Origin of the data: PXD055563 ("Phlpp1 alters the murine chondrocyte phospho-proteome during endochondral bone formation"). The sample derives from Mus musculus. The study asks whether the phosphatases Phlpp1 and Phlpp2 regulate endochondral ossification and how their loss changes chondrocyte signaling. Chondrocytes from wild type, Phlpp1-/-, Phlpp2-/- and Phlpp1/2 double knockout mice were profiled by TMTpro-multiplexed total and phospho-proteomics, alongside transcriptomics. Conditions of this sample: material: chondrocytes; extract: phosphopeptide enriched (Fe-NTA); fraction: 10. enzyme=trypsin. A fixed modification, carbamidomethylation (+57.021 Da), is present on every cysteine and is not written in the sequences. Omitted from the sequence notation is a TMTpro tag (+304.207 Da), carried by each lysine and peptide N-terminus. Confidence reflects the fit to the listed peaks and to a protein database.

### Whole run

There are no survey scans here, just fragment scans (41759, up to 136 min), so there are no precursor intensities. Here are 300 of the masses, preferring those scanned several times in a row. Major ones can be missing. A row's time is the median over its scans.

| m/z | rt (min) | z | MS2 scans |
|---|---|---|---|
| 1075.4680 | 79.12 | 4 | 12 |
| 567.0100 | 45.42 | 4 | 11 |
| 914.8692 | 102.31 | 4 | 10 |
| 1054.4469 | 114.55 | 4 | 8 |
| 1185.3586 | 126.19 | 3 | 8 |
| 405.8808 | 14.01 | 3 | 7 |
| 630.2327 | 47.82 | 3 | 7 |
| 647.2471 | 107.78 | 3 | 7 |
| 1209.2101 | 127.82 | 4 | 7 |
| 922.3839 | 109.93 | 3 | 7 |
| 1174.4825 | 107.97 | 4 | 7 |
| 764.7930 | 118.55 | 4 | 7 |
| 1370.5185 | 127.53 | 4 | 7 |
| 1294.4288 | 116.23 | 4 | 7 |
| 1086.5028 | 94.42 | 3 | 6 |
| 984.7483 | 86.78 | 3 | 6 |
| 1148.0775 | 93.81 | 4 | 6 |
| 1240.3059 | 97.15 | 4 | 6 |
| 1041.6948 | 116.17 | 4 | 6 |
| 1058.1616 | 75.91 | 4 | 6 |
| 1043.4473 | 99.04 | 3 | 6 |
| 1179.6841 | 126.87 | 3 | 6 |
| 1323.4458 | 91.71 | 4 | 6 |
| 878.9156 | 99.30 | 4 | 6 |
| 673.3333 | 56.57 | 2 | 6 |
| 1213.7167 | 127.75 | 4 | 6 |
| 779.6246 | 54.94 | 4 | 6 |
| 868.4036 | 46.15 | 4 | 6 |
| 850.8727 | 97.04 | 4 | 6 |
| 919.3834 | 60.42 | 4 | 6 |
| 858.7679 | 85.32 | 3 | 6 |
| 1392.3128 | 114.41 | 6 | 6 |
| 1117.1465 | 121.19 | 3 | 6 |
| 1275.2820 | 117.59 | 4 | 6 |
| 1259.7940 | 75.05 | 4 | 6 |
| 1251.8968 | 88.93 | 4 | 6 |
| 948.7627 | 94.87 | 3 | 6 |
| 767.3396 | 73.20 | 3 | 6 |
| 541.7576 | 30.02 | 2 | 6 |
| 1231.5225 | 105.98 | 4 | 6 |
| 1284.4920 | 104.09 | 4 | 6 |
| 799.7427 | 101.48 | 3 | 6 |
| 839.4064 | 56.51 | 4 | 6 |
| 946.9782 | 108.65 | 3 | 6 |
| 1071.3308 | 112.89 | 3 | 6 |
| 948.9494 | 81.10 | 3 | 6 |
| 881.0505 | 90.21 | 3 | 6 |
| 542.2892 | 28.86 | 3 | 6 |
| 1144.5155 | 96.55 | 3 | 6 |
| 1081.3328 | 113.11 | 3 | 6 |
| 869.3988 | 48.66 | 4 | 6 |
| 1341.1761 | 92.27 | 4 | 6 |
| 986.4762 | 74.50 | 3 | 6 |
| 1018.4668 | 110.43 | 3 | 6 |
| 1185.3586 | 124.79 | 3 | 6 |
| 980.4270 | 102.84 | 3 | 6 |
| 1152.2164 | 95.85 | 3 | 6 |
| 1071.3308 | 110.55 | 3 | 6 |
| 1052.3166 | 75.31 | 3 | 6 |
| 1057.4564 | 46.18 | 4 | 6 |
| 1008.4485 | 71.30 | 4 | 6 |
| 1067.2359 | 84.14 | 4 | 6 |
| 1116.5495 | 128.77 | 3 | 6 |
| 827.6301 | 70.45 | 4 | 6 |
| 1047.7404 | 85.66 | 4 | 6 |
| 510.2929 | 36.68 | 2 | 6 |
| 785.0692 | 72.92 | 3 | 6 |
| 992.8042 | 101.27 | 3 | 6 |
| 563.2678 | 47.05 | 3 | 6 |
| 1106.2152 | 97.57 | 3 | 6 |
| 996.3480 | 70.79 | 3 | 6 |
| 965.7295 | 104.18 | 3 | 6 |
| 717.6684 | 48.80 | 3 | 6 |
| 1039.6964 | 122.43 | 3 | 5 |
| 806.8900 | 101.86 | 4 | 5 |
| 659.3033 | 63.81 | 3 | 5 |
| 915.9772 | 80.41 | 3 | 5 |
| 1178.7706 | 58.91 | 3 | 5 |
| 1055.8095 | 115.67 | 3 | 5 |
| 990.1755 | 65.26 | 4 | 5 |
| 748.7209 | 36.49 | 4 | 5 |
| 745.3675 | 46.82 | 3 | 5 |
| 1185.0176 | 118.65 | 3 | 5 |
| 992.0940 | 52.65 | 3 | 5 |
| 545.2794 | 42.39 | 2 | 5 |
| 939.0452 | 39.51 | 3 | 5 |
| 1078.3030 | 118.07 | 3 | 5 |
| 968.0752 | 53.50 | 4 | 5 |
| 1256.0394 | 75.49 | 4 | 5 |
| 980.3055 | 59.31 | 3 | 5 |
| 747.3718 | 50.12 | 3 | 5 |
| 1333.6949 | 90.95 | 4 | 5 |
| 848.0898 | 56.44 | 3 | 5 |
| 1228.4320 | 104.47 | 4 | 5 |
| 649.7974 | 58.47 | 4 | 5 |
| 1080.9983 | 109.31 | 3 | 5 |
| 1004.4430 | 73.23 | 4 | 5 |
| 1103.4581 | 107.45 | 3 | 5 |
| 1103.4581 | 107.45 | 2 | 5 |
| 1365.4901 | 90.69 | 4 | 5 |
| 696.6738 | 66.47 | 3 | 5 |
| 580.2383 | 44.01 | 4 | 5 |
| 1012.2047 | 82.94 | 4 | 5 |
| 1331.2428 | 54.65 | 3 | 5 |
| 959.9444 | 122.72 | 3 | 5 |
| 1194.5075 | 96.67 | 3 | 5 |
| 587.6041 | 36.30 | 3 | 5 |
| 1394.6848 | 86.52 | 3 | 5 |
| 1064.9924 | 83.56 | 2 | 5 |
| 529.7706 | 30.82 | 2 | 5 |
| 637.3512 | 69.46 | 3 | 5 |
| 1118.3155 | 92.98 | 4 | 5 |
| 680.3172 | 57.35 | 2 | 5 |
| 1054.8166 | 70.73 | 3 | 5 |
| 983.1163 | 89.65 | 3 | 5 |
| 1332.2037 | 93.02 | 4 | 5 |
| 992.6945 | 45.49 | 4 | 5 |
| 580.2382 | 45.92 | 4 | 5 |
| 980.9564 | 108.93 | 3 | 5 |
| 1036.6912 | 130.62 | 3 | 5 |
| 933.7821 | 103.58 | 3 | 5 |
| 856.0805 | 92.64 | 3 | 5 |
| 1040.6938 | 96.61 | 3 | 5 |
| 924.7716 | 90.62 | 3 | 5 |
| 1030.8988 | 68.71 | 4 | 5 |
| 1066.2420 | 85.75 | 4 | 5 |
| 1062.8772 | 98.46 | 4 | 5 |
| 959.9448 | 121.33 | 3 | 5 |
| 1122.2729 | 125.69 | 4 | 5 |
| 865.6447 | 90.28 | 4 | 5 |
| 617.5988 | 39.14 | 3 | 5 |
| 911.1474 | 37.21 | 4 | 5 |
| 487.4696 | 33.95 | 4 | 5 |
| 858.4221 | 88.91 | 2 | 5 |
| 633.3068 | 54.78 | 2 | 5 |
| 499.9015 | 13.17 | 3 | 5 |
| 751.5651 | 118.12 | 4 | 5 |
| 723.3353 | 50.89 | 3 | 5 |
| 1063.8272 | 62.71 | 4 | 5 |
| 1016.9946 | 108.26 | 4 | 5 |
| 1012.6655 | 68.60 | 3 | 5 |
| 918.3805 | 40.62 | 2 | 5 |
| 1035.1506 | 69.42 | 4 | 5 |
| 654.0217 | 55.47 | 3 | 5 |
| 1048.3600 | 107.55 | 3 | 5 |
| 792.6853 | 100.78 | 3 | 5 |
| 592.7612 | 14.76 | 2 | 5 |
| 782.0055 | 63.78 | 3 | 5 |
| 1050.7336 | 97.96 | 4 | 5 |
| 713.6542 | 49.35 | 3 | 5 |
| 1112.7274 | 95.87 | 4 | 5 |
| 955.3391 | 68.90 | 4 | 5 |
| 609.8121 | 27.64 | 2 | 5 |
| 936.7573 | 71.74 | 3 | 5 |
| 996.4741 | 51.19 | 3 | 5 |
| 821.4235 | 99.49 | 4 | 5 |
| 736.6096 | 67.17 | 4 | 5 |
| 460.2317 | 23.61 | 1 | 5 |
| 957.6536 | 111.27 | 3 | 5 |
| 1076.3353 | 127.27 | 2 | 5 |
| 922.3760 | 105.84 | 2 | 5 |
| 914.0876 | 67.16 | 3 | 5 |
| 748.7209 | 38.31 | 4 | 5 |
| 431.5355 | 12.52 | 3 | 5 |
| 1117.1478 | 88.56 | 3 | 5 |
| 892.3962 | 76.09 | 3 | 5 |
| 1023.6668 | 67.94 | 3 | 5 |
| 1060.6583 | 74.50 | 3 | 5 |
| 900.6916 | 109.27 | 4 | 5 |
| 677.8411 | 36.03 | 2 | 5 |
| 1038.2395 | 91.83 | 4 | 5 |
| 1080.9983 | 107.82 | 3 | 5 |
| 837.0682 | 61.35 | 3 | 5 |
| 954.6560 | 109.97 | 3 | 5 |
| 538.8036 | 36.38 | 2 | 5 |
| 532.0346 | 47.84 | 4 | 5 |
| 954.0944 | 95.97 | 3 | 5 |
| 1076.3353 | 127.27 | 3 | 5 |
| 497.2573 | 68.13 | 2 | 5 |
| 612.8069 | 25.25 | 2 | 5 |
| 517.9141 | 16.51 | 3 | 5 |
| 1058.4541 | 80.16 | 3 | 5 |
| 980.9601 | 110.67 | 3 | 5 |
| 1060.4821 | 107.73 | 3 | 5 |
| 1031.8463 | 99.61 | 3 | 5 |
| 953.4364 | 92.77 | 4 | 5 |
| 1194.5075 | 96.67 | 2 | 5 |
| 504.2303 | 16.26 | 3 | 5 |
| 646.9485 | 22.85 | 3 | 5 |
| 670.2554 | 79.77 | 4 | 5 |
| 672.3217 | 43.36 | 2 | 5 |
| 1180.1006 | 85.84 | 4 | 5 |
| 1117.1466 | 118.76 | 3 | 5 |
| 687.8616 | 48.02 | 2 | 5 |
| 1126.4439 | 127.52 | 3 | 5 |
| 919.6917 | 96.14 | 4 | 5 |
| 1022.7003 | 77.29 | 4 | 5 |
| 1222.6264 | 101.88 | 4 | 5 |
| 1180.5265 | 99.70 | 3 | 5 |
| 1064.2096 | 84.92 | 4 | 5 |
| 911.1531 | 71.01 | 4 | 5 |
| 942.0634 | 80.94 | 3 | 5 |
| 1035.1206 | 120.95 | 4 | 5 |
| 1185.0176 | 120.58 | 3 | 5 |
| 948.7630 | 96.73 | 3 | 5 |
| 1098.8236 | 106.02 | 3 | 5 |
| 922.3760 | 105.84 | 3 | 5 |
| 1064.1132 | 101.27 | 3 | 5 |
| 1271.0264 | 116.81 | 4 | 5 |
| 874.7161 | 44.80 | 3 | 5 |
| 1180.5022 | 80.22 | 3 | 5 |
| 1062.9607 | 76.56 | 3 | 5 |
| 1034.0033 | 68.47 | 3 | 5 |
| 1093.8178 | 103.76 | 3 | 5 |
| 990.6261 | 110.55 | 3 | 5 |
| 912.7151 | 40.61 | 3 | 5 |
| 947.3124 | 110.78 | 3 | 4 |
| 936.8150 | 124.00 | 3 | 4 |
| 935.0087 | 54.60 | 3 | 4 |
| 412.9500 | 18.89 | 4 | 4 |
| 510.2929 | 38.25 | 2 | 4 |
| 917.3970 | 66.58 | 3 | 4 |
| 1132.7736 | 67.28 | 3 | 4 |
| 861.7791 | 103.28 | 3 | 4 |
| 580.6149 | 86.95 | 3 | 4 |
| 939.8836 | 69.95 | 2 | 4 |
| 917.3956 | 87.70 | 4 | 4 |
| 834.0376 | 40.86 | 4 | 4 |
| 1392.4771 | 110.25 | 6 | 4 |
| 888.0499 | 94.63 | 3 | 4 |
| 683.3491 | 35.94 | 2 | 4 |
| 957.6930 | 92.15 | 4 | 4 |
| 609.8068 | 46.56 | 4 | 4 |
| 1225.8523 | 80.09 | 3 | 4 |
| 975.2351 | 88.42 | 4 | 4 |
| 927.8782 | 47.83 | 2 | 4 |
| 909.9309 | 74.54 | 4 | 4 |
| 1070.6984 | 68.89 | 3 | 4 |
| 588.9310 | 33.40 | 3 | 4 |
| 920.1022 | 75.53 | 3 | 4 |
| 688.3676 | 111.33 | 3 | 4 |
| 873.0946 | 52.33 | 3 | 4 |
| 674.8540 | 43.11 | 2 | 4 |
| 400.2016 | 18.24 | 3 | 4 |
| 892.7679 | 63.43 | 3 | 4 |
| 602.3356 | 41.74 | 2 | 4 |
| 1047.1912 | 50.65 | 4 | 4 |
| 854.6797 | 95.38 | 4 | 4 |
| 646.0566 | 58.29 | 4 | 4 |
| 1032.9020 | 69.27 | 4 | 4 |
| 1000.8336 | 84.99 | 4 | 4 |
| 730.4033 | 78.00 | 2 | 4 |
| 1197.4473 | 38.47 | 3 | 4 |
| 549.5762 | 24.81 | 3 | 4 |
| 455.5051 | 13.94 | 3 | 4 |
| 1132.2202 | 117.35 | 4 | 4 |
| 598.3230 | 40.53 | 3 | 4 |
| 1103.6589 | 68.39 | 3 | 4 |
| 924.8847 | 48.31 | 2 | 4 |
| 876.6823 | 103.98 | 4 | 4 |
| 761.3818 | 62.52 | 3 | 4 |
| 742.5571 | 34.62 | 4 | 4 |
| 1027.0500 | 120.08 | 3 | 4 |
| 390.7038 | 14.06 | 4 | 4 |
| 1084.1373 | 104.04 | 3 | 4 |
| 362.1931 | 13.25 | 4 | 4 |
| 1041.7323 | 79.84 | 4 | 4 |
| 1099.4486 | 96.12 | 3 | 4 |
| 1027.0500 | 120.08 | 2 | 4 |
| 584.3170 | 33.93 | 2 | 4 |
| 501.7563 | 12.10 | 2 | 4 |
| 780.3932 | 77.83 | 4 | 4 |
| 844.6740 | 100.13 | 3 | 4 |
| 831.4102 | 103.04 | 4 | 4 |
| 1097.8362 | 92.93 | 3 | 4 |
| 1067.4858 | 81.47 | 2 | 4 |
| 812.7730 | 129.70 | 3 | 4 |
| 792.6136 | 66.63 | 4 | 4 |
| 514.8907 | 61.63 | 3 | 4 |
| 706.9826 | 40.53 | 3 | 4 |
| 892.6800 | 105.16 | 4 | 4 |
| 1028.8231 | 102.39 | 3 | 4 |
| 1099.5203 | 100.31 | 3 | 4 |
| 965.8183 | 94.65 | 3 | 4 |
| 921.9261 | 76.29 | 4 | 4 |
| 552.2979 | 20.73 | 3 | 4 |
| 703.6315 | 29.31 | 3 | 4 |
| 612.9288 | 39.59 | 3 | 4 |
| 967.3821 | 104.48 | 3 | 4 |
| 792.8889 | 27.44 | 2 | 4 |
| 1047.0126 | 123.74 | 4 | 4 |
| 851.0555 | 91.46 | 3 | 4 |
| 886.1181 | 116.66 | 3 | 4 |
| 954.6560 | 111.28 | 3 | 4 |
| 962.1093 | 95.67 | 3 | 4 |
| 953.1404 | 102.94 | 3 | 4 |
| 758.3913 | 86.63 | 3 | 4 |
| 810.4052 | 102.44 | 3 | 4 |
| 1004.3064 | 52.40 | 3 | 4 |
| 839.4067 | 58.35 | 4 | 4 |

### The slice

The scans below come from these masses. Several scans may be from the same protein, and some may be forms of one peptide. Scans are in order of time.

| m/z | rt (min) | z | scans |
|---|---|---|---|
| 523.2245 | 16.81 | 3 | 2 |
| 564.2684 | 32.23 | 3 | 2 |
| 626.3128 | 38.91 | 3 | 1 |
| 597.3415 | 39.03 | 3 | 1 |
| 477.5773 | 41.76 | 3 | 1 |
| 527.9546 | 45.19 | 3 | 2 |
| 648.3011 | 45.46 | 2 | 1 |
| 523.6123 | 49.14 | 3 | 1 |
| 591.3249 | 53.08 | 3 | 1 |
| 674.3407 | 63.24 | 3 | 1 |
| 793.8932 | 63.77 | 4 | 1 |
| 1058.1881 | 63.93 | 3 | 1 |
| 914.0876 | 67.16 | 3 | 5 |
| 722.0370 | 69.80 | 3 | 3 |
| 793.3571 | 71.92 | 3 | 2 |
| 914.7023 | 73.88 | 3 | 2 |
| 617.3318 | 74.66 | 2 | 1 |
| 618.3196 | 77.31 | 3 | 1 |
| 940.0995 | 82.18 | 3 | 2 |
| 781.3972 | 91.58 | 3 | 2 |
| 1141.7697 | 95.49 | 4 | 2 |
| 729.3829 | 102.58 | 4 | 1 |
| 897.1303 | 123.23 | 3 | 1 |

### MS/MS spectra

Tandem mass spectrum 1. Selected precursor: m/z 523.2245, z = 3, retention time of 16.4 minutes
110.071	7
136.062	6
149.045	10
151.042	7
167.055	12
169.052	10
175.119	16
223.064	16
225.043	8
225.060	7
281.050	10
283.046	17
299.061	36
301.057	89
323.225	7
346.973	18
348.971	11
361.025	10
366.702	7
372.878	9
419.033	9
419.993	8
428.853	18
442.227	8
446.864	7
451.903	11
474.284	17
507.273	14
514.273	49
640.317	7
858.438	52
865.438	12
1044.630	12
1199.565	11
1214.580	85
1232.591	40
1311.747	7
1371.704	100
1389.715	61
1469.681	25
Call: SDS[+79.9663]RGS[+79.9663]PQGGR (0.75); S[+79.9663]DSRGS[+79.9663]PQGGR (0.10)
Same sequence; the site is what is uncertain.
Peaks accounted for (first sequence):
175.12 y(1)
366.70 b(4)-H3PO4++
507.27 b(2)
514.27 y(5)
640.32 y(7)-H3PO4

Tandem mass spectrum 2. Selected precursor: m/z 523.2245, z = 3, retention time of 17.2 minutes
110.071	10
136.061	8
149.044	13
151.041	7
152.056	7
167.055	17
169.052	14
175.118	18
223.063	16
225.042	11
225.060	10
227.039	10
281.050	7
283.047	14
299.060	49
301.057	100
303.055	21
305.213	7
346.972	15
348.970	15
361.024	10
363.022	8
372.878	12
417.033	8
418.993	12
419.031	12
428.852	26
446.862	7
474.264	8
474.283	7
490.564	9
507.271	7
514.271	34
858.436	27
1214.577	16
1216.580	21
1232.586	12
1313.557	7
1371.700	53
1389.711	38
Call: SDS[+79.9663]RGS[+79.9663]PQGGR (0.85)
Peaks accounted for:
175.12 y(1)
305.21 tag ion
490.56 p-H3PO4+++
507.27 b(2)
514.27 y(5)

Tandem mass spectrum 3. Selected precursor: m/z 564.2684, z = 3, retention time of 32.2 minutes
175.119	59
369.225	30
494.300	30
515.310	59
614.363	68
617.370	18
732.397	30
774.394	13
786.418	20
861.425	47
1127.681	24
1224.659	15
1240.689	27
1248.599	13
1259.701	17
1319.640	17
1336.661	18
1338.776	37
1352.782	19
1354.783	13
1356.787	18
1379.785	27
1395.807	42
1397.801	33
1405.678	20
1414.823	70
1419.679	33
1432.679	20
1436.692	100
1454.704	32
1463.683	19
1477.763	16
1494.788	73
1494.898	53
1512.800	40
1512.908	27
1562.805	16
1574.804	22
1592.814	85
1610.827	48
Call: RSS[+79.9663]DSCPATAVR (0.50); RS[+79.9663]SDSCPATAVR (0.45)
Same sequence; the site is what is uncertain.
Peaks accounted for (first sequence):
175.12 y(1)
614.36 y(6)
617.37 b(3)-H3PO4
732.40 b(4)-H3PO4
774.39 y(7)
861.43 y(8)
1248.60 b(9)-H3PO4
1319.64 b(10)-H3PO4

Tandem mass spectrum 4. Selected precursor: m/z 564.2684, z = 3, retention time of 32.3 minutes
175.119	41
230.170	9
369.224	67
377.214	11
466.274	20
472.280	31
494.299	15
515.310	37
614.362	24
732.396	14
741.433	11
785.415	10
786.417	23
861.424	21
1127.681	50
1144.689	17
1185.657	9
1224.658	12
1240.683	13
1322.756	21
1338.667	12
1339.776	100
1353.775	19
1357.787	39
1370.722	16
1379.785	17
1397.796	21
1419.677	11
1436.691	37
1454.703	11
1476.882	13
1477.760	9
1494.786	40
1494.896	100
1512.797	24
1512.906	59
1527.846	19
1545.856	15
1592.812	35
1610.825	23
Call: RSS[+79.9663]DSCPATAVR (0.55); RS[+79.9663]SDSCPATAVR (0.35)
Same sequence; the site is what is uncertain.
Peaks accounted for (first sequence):
175.12 y(1)
614.36 y(6)
732.40 b(4)-H3PO4
861.42 y(8)

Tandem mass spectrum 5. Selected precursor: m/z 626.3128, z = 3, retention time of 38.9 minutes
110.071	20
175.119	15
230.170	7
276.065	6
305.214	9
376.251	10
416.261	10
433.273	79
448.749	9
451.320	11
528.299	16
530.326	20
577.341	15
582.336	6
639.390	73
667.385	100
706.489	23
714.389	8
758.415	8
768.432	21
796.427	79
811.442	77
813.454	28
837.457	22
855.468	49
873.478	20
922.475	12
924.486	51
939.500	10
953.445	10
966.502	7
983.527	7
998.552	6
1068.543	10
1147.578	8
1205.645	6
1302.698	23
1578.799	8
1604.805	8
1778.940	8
Call: AGPHEQPSATT[+79.9663]LQR (0.50); AGPHEQPSAT[+79.9663]TLQR (0.25); AGPHEQPS[+79.9663]ATTLQR (0.20)
Same sequence; the site is what is uncertain.
Peaks accounted for (first sequence):
110.07 imm. H
175.12 y(1)
305.21 tag ion
376.25 b(1)
416.26 y(3)
433.27 b(2)
530.33 b(3)
639.39 a(4)
667.39 b(4)
758.42 y(7)-H3PO4
768.43 a(5)
796.43 b(5)
855.47 y(8)-H3PO4
924.49 b(6)
953.45 y(8)
983.53 y(9)-H3PO4

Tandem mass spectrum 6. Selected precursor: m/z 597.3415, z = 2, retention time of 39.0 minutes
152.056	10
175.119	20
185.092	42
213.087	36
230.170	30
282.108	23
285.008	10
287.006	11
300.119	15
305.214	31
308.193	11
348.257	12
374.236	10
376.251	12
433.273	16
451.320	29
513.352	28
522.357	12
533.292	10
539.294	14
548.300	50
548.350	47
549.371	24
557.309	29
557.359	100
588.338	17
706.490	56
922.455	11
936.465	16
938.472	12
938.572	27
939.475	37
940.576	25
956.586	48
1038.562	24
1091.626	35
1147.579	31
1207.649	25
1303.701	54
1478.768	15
Call: no confident match

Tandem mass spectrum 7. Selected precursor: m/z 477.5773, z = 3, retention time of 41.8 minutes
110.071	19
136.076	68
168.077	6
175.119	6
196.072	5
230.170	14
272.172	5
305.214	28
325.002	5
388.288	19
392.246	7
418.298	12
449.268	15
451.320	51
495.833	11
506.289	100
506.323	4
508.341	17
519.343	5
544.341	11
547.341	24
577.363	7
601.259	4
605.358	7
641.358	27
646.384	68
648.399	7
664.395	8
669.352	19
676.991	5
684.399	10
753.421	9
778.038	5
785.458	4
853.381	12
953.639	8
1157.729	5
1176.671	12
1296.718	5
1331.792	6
Call: SGGYSS[+79.9663]GK (0.85); SGGYS[+79.9663]SGK (0.15)
Same sequence; the site is what is uncertain.
Peaks accounted for (first sequence):
136.08 imm. Y
305.21 tag ion
392.25 b(1)
449.27 b(2)
451.32 y(1)
506.29 b(3)
508.34 y(2)
577.36 y(3)-H3PO4
641.36 a(4)
664.40 y(4)-H3PO4
669.35 b(4)

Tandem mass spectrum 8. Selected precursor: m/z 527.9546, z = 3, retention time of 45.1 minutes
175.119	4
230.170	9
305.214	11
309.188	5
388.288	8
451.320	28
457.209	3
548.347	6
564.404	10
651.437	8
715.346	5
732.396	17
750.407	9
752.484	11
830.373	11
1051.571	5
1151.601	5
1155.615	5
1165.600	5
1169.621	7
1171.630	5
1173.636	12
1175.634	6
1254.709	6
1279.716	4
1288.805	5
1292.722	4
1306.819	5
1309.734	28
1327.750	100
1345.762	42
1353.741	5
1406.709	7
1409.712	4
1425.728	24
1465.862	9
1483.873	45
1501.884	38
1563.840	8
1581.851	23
Call: SRS[+79.9663]DTSLK (0.90); S[+79.9663]RSDTSLK (0.05)
Same sequence; the site is what is uncertain.
Peaks accounted for (first sequence):
305.21 tag ion
309.19 b(3)-H3PO4++
451.32 y(1)
457.21 b(5)-H2O++
548.35 b(2)
564.40 y(2)
651.44 y(3)
715.35 b(3)
732.40 b(4)-H3PO4
752.48 y(4)
830.37 b(4)
1581.85 p

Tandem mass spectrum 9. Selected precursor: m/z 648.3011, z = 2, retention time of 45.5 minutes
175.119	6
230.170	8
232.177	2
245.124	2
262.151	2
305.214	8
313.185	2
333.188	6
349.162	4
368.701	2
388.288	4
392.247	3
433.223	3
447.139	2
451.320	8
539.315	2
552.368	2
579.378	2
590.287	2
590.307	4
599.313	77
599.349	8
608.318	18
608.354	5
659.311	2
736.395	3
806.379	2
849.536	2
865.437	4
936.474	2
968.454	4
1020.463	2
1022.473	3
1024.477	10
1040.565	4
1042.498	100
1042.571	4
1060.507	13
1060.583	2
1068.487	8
Call: SFS[+79.9663]QEASR (0.99)
Peaks accounted for:
175.12 y(1)
245.12 y(2)-NH3
262.15 y(2)
305.21 tag ion
333.19 y(3)
392.25 b(1)
539.32 b(2)
590.29 y(5)
599.31 p-H3PO4++
659.31 y(6)-H3PO4
736.40 b(4)-H3PO4
806.38 y(7)-H3PO4
865.44 b(5)-H3PO4
936.47 b(6)-H3PO4

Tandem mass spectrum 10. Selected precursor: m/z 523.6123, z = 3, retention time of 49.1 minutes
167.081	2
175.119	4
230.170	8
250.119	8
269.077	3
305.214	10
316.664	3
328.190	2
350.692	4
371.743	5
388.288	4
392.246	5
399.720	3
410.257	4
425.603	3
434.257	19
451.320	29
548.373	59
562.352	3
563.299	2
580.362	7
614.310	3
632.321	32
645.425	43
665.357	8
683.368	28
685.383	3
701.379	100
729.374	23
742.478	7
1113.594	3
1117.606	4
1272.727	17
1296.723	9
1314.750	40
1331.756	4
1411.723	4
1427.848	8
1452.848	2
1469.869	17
Call: EES[+79.9663]PPPPK (0.99)
Peaks accounted for:
305.21 tag ion
371.74 y(4)++
434.26 b(1)
451.32 y(1)
548.37 y(2)
563.30 b(2)
632.32 b(3)-H3PO4
645.43 y(3)
729.37 b(4)-H3PO4
742.48 y(4)

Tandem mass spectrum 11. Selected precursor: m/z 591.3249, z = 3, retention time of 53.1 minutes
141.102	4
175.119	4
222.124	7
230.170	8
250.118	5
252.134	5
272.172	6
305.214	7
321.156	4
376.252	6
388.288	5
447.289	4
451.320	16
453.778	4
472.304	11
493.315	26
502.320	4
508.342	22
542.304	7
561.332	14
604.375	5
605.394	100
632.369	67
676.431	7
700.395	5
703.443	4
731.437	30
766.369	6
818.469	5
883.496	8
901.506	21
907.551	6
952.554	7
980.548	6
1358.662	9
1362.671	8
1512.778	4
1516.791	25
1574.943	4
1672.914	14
Call: AAGGAVST[+79.9663]PAPGK (0.95)
Peaks accounted for:
305.21 tag ion
376.25 b(1)
447.29 b(2)
451.32 y(1)
508.34 y(2)
561.33 b(4)
604.38 a(5)
605.39 y(3)
632.37 b(5)
676.43 y(4)
703.44 a(6)
731.44 b(6)
818.47 b(7)
901.51 b(8)-H3PO4

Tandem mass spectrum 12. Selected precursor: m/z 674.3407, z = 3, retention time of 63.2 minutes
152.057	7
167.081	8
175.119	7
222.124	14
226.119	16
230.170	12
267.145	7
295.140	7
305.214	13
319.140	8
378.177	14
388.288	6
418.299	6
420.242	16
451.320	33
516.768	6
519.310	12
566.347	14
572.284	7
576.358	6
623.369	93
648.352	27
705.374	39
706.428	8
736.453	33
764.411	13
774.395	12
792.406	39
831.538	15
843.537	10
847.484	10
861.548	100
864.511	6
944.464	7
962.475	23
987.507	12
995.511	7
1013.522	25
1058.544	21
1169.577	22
Call: DVEGSTS[+79.9663]PQIGDK (0.90); DVEGST[+79.9663]SPQIGDK (0.05)
Same sequence; the site is what is uncertain.
Peaks accounted for (first sequence):
226.12 int PQ
305.21 tag ion
420.24 b(1)
451.32 y(1)
519.31 b(2)
566.35 y(2)
623.37 y(3)
648.35 b(3)
705.37 b(4)
736.45 y(4)
764.41 a(5)
774.40 b(5)-H2O
792.41 b(5)
847.48 y(5)-NH3
864.51 y(5)
962.48 b(7)-H3PO4

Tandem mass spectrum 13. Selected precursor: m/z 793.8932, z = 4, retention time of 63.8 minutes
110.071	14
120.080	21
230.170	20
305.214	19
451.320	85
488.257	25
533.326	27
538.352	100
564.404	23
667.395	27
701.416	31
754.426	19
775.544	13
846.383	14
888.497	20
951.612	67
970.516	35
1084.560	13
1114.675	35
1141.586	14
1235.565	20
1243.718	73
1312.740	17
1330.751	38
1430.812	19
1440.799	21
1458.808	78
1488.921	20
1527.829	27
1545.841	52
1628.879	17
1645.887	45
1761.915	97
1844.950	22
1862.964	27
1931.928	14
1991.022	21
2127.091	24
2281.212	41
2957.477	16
Call: KVDYESQSTDTQNFS[+79.9663]SESK (0.98)
Peaks accounted for:
120.08 imm. F
305.21 tag ion
451.32 y(1)
538.35 y(2)
667.40 y(3)
754.43 y(4)
951.61 b(3)
970.52 y(6)-H3PO4
1084.56 y(7)-H3PO4
1114.68 b(4)
1243.72 b(5)
1312.74 b(6)-H2O
1330.75 b(6)
1430.81 a(7)
1440.80 b(7)-H2O
1458.81 b(7)
1527.83 b(8)-H2O
1545.84 b(8)
1628.88 b(9)-H2O
1761.92 b(10)
1844.95 b(11)-H2O
1862.96 b(11)
1991.02 b(12)

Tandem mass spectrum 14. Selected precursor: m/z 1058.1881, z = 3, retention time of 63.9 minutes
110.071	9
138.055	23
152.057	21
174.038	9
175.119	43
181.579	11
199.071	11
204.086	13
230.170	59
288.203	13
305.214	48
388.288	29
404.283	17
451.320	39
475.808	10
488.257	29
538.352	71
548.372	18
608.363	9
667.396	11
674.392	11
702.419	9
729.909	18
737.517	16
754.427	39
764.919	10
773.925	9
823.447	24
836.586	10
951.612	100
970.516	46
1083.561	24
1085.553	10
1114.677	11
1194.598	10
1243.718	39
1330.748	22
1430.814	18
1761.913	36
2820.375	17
The same neutral mass as scan 13, at another charge and at about the same time. The peaks in common include that scan's b(4), b(5), b(6), b(10), y(1), y(2), y(3) and y(4).
Call: KVDYESQSTDTQNFS[+79.9663]SESK (0.98)
Peaks accounted for:
305.21 tag ion
451.32 y(1)
538.35 y(2)
667.40 y(3)
729.91 b(7)++
737.52 b(1)
754.43 y(4)
823.45 y(5)-H3PO4
836.59 b(2)
951.61 b(3)
970.52 y(6)-H3PO4
1114.68 b(4)
1243.72 b(5)
1330.75 b(6)
1761.91 b(10)

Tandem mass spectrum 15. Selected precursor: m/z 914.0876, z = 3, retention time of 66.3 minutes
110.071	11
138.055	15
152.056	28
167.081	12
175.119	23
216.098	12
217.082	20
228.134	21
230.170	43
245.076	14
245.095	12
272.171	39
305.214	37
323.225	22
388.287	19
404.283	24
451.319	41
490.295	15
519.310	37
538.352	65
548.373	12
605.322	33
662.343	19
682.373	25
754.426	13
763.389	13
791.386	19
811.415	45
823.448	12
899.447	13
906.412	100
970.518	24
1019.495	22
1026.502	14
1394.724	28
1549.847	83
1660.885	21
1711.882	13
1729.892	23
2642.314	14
Compared with scan 14, this peptide measures about 432.30 Da lighter. The peaks in common include scan 14's y(1), y(2) and y(4). Moved by the same mass: scan 14's b(2) to 404.28 (b(1) here), b(3) to 519.31 (b(2) here), b(4) to 682.37 (b(3) here), b(5) to 811.42 (b(4) here).
Call: VDYESQSTDTQNFS[+79.9663]SESK (0.95)
Peaks accounted for:
305.21 tag ion
404.28 b(1)
451.32 y(1)
519.31 b(2)
538.35 y(2)
682.37 b(3)
754.43 y(4)
811.42 b(4)
823.45 y(5)-H3PO4
970.52 y(6)-H3PO4
1026.50 b(6)

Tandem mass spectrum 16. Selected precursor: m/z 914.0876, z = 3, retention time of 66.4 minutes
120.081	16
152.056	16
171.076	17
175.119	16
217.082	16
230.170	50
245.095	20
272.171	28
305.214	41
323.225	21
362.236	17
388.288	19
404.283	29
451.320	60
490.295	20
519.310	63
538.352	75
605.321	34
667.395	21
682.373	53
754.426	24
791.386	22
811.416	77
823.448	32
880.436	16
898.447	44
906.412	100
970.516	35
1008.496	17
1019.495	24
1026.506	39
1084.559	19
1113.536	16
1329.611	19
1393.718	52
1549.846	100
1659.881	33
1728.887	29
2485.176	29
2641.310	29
Same precursor as scan 15 and at about the same time. Recurring here: that scan's b(1), b(2), b(3), b(4), b(6), y(1), y(2) and y(4).
Call: VDYESQSTDTQNFS[+79.9663]SESK (0.95)
Peaks accounted for:
120.08 imm. F
217.08 int ES
305.21 tag ion
404.28 b(1)
451.32 y(1)
519.31 b(2)
538.35 y(2)
667.40 y(3)
682.37 b(3)
754.43 y(4)
811.42 b(4)
823.45 y(5)-H3PO4
880.44 b(5)-H2O
898.45 b(5)
970.52 y(6)-H3PO4
1008.50 b(6)-H2O
1026.51 b(6)
1084.56 y(7)-H3PO4
1113.54 b(7)
1329.61 b(9)

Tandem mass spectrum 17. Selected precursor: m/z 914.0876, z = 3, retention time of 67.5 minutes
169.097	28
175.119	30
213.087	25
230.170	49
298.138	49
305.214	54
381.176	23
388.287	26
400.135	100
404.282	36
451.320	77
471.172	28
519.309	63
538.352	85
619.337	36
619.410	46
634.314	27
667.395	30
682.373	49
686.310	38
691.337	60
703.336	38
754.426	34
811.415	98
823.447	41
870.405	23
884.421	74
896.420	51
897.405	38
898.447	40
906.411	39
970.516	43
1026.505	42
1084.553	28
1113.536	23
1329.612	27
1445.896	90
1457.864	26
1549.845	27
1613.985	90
The same precursor as scan 15. Recurring here: that scan's b(1), b(2), b(3), b(4), b(6), y(1), y(2) and y(4).
Call: VDYESQSTDTQNFS[+79.9663]SESK (0.95)
Peaks accounted for:
305.21 tag ion
404.28 b(1)
451.32 y(1)
519.31 b(2)
538.35 y(2)
667.40 y(3)
682.37 b(3)
754.43 y(4)
811.42 b(4)
823.45 y(5)-H3PO4
898.45 b(5)
970.52 y(6)-H3PO4
1026.51 b(6)
1084.55 y(7)-H3PO4
1113.54 b(7)
1329.61 b(9)

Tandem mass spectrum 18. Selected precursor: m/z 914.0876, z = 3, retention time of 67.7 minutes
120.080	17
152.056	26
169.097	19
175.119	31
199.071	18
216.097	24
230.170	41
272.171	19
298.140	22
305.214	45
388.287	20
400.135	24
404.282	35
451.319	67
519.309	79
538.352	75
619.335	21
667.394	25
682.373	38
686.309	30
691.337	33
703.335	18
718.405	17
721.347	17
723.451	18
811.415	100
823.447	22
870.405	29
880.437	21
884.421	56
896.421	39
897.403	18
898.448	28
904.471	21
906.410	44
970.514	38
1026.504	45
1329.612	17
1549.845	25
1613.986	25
The same precursor as scan 15. A modification may sit on another residue here, which would move the fragments between the two sites. Shared peaks include scan 15's b(1), b(2), b(3), b(4), b(6), y(1) and y(2).
Call: VDYESQSTDTQNFSS[+79.9663]ESK (0.60); VDYESQSTDTQNFS[+79.9663]SESK (0.40)
Same sequence; the site is what is uncertain.
Peaks accounted for (first sequence):
120.08 imm. F
216.10 int SQ
305.21 tag ion
404.28 b(1)
451.32 y(1)
519.31 b(2)
538.35 y(2)
667.39 y(3)
682.37 b(3)
811.42 b(4)
823.45 y(5)-H3PO4
880.44 b(5)-H2O
898.45 b(5)
970.51 y(6)-H3PO4
1026.50 b(6)
1329.61 b(9)

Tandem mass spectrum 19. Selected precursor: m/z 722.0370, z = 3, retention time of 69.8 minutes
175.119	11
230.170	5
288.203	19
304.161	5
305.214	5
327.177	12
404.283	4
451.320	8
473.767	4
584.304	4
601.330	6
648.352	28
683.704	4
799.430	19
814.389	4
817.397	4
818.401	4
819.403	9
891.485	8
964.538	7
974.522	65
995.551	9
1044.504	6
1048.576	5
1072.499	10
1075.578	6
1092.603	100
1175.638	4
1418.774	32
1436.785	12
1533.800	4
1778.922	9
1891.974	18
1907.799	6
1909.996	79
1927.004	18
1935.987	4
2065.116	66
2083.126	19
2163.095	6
Call: VEDSRT[+79.9663]PPVPTPSEIR (0.90); VEDS[+79.9663]RTPPVPTPSEIR (0.05)
Same sequence; the site is what is uncertain.
Peaks accounted for (first sequence):
175.12 y(1)
288.20 y(2)
305.21 tag ion
404.28 b(1)
584.30 y(5)-NH3
601.33 y(5)
648.35 b(3)
799.43 y(7)
891.49 b(5)
974.52 b(6)-H3PO4
995.55 y(9)
1044.50 a(6)
1072.50 b(6)
1075.58 y(10)-NH3
1092.60 y(10)
1175.64 y(11)-H3PO4
1418.77 y(13)-H3PO4
1533.80 y(14)-H3PO4
1778.92 b(14)-H3PO4

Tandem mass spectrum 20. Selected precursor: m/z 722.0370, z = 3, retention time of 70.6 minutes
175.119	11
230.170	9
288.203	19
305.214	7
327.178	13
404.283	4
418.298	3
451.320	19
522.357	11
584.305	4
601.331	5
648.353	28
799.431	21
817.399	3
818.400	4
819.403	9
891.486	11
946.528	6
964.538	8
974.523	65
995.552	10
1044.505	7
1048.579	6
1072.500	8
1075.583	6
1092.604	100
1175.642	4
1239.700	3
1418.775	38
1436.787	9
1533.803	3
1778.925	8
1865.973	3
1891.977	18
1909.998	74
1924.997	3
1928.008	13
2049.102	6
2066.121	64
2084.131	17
The same precursor as scan 19. Recurring here: scan 19's b(5), b(6), y(1), y(2), y(5), y(7), y(9) and y(10).
Call: VEDSRT[+79.9663]PPVPTPSEIR (0.95)
Peaks accounted for:
175.12 y(1)
288.20 y(2)
305.21 tag ion
404.28 b(1)
584.31 y(5)-NH3
601.33 y(5)
648.35 b(3)
799.43 y(7)
891.49 b(5)
974.52 b(6)-H3PO4
995.55 y(9)
1044.51 a(6)
1072.50 b(6)
1075.58 y(10)-NH3
1092.60 y(10)
1175.64 y(11)-H3PO4
1418.78 y(13)-H3PO4
1533.80 y(14)-H3PO4
1778.93 b(14)-H3PO4

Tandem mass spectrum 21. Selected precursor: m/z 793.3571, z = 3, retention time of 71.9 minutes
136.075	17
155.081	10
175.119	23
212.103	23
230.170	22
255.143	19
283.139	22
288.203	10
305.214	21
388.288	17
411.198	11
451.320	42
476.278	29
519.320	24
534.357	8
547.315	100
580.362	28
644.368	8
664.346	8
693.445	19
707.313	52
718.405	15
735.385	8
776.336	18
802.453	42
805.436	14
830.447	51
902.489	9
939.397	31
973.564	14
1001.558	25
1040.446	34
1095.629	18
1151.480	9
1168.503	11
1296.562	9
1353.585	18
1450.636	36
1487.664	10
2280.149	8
Call: GGGAPWPGGAQTYS[+79.9663]PSSTCR (0.99)
Peaks accounted for:
136.08 imm. Y
155.08 int PG
175.12 y(1)
212.10 int PGG
283.14 int GGAP
305.21 tag ion
411.20 int PGGAQ
476.28 b(3)
519.32 a(4)
547.32 b(4)
644.37 b(5)
707.31 y(6)
776.34 y(7)-H3PO4
802.45 a(6)
830.45 b(6)
939.40 y(8)-H3PO4
1040.45 y(9)-H3PO4
1168.50 y(10)-H3PO4
1296.56 y(12)-H3PO4
1353.59 y(13)-H3PO4
1450.64 y(14)-H3PO4

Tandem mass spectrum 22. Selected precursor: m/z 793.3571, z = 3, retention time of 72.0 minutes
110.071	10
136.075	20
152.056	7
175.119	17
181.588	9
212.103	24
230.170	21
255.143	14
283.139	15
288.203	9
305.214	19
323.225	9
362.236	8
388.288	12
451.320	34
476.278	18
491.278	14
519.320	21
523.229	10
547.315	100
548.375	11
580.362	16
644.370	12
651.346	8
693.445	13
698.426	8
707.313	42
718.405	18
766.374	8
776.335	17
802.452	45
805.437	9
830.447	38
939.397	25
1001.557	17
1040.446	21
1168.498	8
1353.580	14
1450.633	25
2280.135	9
The same precursor as scan 21 and at about the same time. The peaks in common include that scan's b(3), b(4), b(5), b(6), y(1) and y(6).
Call: GGGAPWPGGAQTYS[+79.9663]PSSTCR (0.99)
Peaks accounted for:
136.08 imm. Y
175.12 y(1)
212.10 int PGG
283.14 int GGAP
305.21 tag ion
362.24 b(1)
476.28 b(3)
519.32 a(4)
523.23 y(4)
547.32 b(4)
644.37 b(5)
707.31 y(6)
776.34 y(7)-H3PO4
802.45 a(6)
830.45 b(6)
939.40 y(8)-H3PO4
1040.45 y(9)-H3PO4
1168.50 y(10)-H3PO4
1353.58 y(13)-H3PO4
1450.63 y(14)-H3PO4

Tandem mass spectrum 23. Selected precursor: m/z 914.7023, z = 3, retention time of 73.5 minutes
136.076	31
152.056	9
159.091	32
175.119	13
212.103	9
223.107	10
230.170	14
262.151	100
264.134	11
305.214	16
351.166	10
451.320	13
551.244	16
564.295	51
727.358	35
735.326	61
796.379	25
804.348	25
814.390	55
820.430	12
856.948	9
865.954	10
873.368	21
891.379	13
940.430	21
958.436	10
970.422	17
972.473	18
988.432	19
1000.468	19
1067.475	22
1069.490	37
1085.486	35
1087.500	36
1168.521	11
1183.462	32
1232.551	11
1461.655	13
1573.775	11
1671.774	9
Call: GSDYSWSYQTPPS[+79.9663]S[+79.9663]PSSSN[+0.9840]SR (0.85)
Peaks accounted for:
136.08 imm. Y
159.09 imm. W
175.12 y(1)
262.15 y(2)
305.21 tag ion
551.24 y(5)
564.30 b(3)
727.36 b(4)
735.33 y(7)
796.38 b(5)-H2O
804.35 y(8)-H3PO4
814.39 b(5)
972.47 a(6)
1000.47 b(6)
1069.49 b(7)-H2O
1087.50 b(7)
1232.55 b(8)-H2O
1461.66 b(10)-H2O

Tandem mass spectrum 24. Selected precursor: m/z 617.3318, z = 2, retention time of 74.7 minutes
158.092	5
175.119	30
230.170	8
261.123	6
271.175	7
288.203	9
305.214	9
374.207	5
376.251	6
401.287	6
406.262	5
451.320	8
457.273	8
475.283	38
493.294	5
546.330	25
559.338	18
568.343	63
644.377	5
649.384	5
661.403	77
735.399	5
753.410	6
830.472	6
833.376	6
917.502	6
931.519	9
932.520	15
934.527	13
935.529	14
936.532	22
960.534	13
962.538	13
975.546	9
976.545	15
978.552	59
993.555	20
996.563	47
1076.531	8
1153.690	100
Call: TS[+79.9663]PYILR (0.99)
Peaks accounted for:
158.09 y(1)-NH3
175.12 y(1)
271.18 y(2)-NH3
288.20 y(2)
305.21 tag ion
374.21 int PYI
401.29 y(3)
406.26 b(1)
475.28 b(2)-H3PO4
568.34 p-H3PO4++
644.38 y(5)-NH3
661.40 y(5)
735.40 b(4)-H3PO4
833.38 b(4)

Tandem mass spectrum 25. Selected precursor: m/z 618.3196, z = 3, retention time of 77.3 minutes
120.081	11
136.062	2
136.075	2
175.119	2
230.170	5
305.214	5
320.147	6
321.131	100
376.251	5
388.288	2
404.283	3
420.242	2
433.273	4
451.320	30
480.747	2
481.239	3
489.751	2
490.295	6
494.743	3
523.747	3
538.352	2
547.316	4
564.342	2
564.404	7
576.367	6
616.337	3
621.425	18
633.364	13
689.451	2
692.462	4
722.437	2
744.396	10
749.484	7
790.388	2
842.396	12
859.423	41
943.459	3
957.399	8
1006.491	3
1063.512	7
Call: AGGGS[+79.9663]QDFGAGLK (0.99)
Peaks accounted for:
120.08 imm. F
305.21 tag ion
376.25 b(1)
433.27 b(2)
451.32 y(1)
490.30 b(3)
547.32 b(4)
564.40 y(2)
616.34 b(5)-H3PO4
621.43 y(3)
692.46 y(4)
744.40 b(6)-H3PO4
749.48 y(5)
859.42 b(7)-H3PO4
957.40 b(7)
1006.49 b(8)-H3PO4
1063.51 b(9)-H3PO4

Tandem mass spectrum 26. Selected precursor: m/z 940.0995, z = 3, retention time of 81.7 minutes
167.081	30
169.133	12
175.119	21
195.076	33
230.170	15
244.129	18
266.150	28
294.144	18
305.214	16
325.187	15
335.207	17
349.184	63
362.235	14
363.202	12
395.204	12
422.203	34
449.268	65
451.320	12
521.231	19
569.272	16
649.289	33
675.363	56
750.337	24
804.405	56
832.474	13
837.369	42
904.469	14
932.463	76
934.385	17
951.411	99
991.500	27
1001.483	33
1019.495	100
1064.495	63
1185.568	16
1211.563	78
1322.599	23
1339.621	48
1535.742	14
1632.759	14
Call: GSPEEQSPS[+79.9663]PVQFINSTGAGDSSR (0.95)
Peaks accounted for:
175.12 y(1)
305.21 tag ion
325.19 int PVQ
349.18 y(3)
362.24 b(1)
449.27 b(2)
521.23 y(5)
649.29 y(7)
675.36 b(4)
750.34 y(8)
804.41 b(5)
837.37 y(9)
904.47 a(6)
932.46 b(6)
934.39 y(10)-NH3
951.41 y(10)
991.50 a(7)
1001.48 b(7)-H2O
1019.50 b(7)
1064.50 y(11)
1185.57 b(9)-H3PO4
1211.56 y(12)
1322.60 y(13)-NH3
1339.62 y(13)
1535.74 y(15)

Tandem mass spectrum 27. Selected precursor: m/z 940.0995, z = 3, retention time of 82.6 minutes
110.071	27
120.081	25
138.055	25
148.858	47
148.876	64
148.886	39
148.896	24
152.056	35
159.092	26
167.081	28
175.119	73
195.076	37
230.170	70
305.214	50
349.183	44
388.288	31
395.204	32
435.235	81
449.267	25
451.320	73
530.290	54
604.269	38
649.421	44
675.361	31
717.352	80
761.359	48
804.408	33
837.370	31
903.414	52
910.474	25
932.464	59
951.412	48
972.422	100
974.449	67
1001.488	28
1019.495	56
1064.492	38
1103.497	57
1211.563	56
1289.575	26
The same precursor as scan 26. Shared peaks include that scan's b(6), b(7), y(1), y(3), y(9), y(10), y(11) and y(12).
Call: GSPEEQSPS[+79.9663]PVQFINSTGAGDSSR (0.85)
Peaks accounted for:
120.08 imm. F
175.12 y(1)
305.21 tag ion
349.18 y(3)
449.27 b(2)
675.36 b(4)
804.41 b(5)
837.37 y(9)
932.46 b(6)
951.41 y(10)
1001.49 b(7)-H2O
1019.50 b(7)
1064.49 y(11)
1211.56 y(12)

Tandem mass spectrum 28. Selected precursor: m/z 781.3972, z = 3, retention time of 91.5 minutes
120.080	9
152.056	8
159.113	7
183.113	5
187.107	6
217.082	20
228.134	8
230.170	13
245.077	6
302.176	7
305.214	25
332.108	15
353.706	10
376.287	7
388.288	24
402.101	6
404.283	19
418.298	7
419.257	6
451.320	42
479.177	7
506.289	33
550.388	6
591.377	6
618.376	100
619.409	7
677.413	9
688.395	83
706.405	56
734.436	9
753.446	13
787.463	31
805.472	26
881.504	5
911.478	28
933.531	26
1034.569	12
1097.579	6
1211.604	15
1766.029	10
Call: GGSISVQVNSVKFDS[+79.9663]E as its M+1 isotope (0.40); GGSISVQVN[+0.9840]S[+79.9663]VKFDSE (0.40)
Peaks accounted for (first sequence):
120.08 imm. F
159.11 int SV-CO
187.11 int SV
217.08 y(2)-H3PO4
228.13 int VQ
305.21 tag ion
332.11 y(3)-H3PO4
419.26 b(2)
479.18 y(4)-H3PO4
506.29 b(3)
619.41 int SVK
688.40 b(5)-H2O
706.41 b(5)
787.46 b(6)-H2O
805.47 b(6)
911.48 y(5)-H3PO4
933.53 b(7)
1097.58 b(15)++

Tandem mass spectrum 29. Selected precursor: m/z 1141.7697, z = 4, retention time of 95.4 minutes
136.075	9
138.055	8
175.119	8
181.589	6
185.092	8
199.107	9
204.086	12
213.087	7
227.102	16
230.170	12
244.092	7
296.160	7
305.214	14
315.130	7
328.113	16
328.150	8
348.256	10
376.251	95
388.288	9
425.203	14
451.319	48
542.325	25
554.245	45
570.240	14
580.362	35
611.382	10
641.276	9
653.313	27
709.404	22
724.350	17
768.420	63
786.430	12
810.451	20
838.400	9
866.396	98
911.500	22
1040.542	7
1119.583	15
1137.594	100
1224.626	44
Call: APS[+79.9663]PEPPTEEVAAETNST[+79.9663]PDDLEAQDALSPETTEEK (0.45); APS[+79.9663]PEPPTEEVAAETNS[+79.9663]TPDDLEAQDALSPETTEEK (0.20); APS[+79.9663]PEPPTEEVAAET[+79.9663]NSTPDDLEAQDALSPETTEEK (0.10); APS[+79.9663]PEPPT[+79.9663]EEVAAETNSTPDDLEAQDALSPETTEEK (0.10)
Same sequence; the site is what is uncertain.
Peaks accounted for (first sequence):
185.09 int SP
199.11 int PT
213.09 int PD
227.10 int PE
244.09 int QD
296.16 int PPT
305.21 tag ion
315.13 int AQD
328.11 int PDD
328.15 int PTE
348.26 a(1)
376.25 b(1)
425.20 int EPPT
451.32 y(1)
542.33 b(3)-H3PO4
554.25 int PPTEE
570.24 int PDDLE
580.36 y(2)
641.28 int PDDLEA
653.31 int PPTEEV
709.40 y(3)
768.42 b(5)-H3PO4
810.45 y(4)
838.40 a(5)
866.40 b(5)
911.50 y(5)
1040.54 y(6)
1119.58 y(7)-H2O
1137.59 y(7)
1224.63 y(8)

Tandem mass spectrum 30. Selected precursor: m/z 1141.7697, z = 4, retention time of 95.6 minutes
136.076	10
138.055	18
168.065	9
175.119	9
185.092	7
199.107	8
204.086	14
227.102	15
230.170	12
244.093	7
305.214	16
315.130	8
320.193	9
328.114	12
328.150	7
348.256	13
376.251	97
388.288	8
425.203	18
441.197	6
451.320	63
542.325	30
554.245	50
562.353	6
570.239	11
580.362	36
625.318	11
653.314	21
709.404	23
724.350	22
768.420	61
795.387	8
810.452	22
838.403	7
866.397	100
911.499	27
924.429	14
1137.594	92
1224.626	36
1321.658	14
Call: APS[+79.9663]PEPPTEEVAAETNST[+79.9663]PDDLEAQDALSPETTEEK (0.50); APS[+79.9663]PEPPTEEVAAETNS[+79.9663]TPDDLEAQDALSPETTEEK (0.25); APS[+79.9663]PEPPTEEVAAET[+79.9663]NSTPDDLEAQDALSPETTEEK (0.10)
Same sequence; the site is what is uncertain.
Peaks accounted for (first sequence):
185.09 int SP
199.11 int PT
227.10 int PE
244.09 int QD
305.21 tag ion
315.13 int AQD
328.11 int PDD
328.15 int PTE
348.26 a(1)
376.25 b(1)
425.20 int EPPT
441.20 int PDDL
451.32 y(1)
542.33 b(3)-H3PO4
554.25 int PPTEE
562.35 y(2)-H2O
570.24 int PDDLE
580.36 y(2)
653.31 int PPTEEV
709.40 y(3)
768.42 b(5)-H3PO4
810.45 y(4)
838.40 a(5)
866.40 b(5)
911.50 y(5)
1137.59 y(7)
1224.63 y(8)
1321.66 b(10)-H3PO4

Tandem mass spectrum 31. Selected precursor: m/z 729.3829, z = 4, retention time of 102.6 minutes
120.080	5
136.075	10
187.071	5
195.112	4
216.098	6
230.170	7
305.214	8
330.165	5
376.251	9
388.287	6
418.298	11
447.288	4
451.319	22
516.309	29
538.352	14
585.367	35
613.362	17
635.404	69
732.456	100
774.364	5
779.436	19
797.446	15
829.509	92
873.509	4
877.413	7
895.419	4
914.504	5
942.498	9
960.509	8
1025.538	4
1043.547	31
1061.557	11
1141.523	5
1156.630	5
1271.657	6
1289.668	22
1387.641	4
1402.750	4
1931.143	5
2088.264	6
Call: AAS[+79.9663]PPSYTLDLGESQLAPPPSK (0.99)
Peaks accounted for:
136.08 imm. Y
187.07 int GE
195.11 int PP
216.10 int SQ
305.21 tag ion
330.17 int TLD
376.25 b(1)
447.29 b(2)
451.32 y(1)
516.31 b(3)-H3PO4
538.35 y(2)
613.36 b(4)-H3PO4
635.40 y(3)
732.46 y(4)
797.45 b(6)-H3PO4
829.51 y(5)
877.41 b(6)-H2O
895.42 b(6)
960.51 b(7)-H3PO4
1061.56 b(8)-H3PO4
1141.52 b(8)-H2O
1289.67 b(10)-H3PO4
1387.64 b(10)
1402.75 b(11)-H3PO4

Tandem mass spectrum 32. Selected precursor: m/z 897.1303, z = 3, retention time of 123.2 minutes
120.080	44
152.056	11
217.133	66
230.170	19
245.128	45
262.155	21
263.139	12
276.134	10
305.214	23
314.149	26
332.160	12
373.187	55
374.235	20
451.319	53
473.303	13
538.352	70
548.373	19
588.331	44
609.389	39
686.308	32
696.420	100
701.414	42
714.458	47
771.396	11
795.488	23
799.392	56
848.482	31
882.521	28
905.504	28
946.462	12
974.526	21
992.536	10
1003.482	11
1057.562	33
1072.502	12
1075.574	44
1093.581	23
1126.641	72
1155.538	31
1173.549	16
Call: S[+79.9663]VDIFGSTPFQPFSVSASK (0.99)
Peaks accounted for:
120.08 imm. F
217.13 int PF-CO
245.13 int PF
276.13 int FQ
305.21 tag ion
314.15 int PFS-H2O
332.16 int PFS
373.19 int PFQ
451.32 y(1)
473.30 b(2)-H3PO4
538.35 y(2)
588.33 b(3)-H3PO4
609.39 y(3)
686.31 b(3)
696.42 y(4)
701.41 b(4)-H3PO4
771.40 a(4)
795.49 y(5)
799.39 b(4)
848.48 b(5)-H3PO4
882.52 y(6)
905.50 b(6)-H3PO4
946.46 b(5)
992.54 b(7)-H3PO4
1003.48 b(6)
1072.50 b(7)-H2O
1093.58 b(8)-H3PO4
1126.64 y(8)
1173.55 b(8)-H2O

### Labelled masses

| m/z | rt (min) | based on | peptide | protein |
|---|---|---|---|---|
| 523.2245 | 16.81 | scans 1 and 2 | SDS[+79.9663]RGS[+79.9663]PQGGR | Carmil1 |
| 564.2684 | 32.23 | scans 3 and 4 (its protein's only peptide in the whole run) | RSS[+79.9663]DSCPATAVR (site uncertain) | Arhgap29 (rests on one peptide) |
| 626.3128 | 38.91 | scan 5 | AGPHEQPSATT[+79.9663]LQR (site uncertain) | Mtss2 |
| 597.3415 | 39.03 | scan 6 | not assigned | - |
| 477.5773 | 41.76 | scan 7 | SGGYSS[+79.9663]GK (site uncertain) | Pdia6 |
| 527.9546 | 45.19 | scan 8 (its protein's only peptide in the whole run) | SRS[+79.9663]DTSLK (site uncertain) | Fasn (rests on one peptide) |
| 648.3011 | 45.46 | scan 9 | SFS[+79.9663]QEASR | Carmil1 |
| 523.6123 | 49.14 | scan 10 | EES[+79.9663]PPPPK | Rbm6 |
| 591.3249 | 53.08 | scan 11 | AAGGAVST[+79.9663]PAPGK | Nolc1 |
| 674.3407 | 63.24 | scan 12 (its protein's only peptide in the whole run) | DVEGSTS[+79.9663]PQIGDK (site uncertain) | Csde1 (rests on one peptide) |
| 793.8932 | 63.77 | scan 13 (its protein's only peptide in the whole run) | KVDYESQSTDTQNFS[+79.9663]SESK | Igfbp3 (rests on one peptide) |
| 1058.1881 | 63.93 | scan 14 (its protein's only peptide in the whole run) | KVDYESQSTDTQNFS[+79.9663]SESK | Igfbp3 (rests on one peptide) |
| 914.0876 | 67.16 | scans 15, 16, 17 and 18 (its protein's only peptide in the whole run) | VDYESQSTDTQNFS[+79.9663]SESK | Igfbp3 (rests on one peptide) |
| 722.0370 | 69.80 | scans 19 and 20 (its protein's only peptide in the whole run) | VEDSRT[+79.9663]PPVPTPSEIR | Nop2 (rests on one peptide) |
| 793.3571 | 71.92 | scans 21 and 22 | GGGAPWPGGAQTYS[+79.9663]PSSTCR | Mtss2 |
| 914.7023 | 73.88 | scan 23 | GSDYSWSYQTPPS[+79.9663]S[+79.9663]PSSSN[+0.9840]SR | Mtss2 |
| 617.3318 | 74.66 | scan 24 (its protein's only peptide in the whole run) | TS[+79.9663]PYILR | Cenpf (rests on one peptide) |
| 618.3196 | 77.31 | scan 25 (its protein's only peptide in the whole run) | AGGGS[+79.9663]QDFGAGLK | St14 (rests on one peptide) |
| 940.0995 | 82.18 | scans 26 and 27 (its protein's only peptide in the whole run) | GSPEEQSPS[+79.9663]PVQFINSTGAGDSSR | Cep41 (rests on one peptide) |
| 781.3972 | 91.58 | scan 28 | GGSISVQVNSVKFDS[+79.9663]E as its M+1 isotope (only a guess) | Nolc1, if the peptide is right |
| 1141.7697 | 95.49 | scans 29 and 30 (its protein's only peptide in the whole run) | APS[+79.9663]PEPPTEEVAAETNST[+79.9663]PDDLEAQDALSPETTEEK (site uncertain) | Nckipsd (rests on one peptide) |
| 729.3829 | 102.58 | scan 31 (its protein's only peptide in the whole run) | AAS[+79.9663]PPSYTLDLGESQLAPPPSK | Strip2 (rests on one peptide) |
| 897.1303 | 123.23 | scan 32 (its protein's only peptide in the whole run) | S[+79.9663]VDIFGSTPFQPFSVSASK | Bmp2k (rests on one peptide) |

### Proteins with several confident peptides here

- Scans 1, 2 and 9: 2 peptides of F-actin-uncapping protein LRRC16A (Carmil1, Q6EDY6). These scans cover residues 1148-1158 and 1326-1333 of its 1374 residues.
- Scans 5, 21, 22 and 23: 3 peptides of MTSS I-BAR domain containing 2 (Mtss2, F7D291). These scans cover residues 134-154, 170-189 and 262-275 of its 364 residues.
- Scans 13, 14, 15, 16, 17 and 18: 2 peptides of Insulin-like growth factor-binding protein 3 (Igfbp3, P47878). These scans cover residues 188-206 of its 292 residues.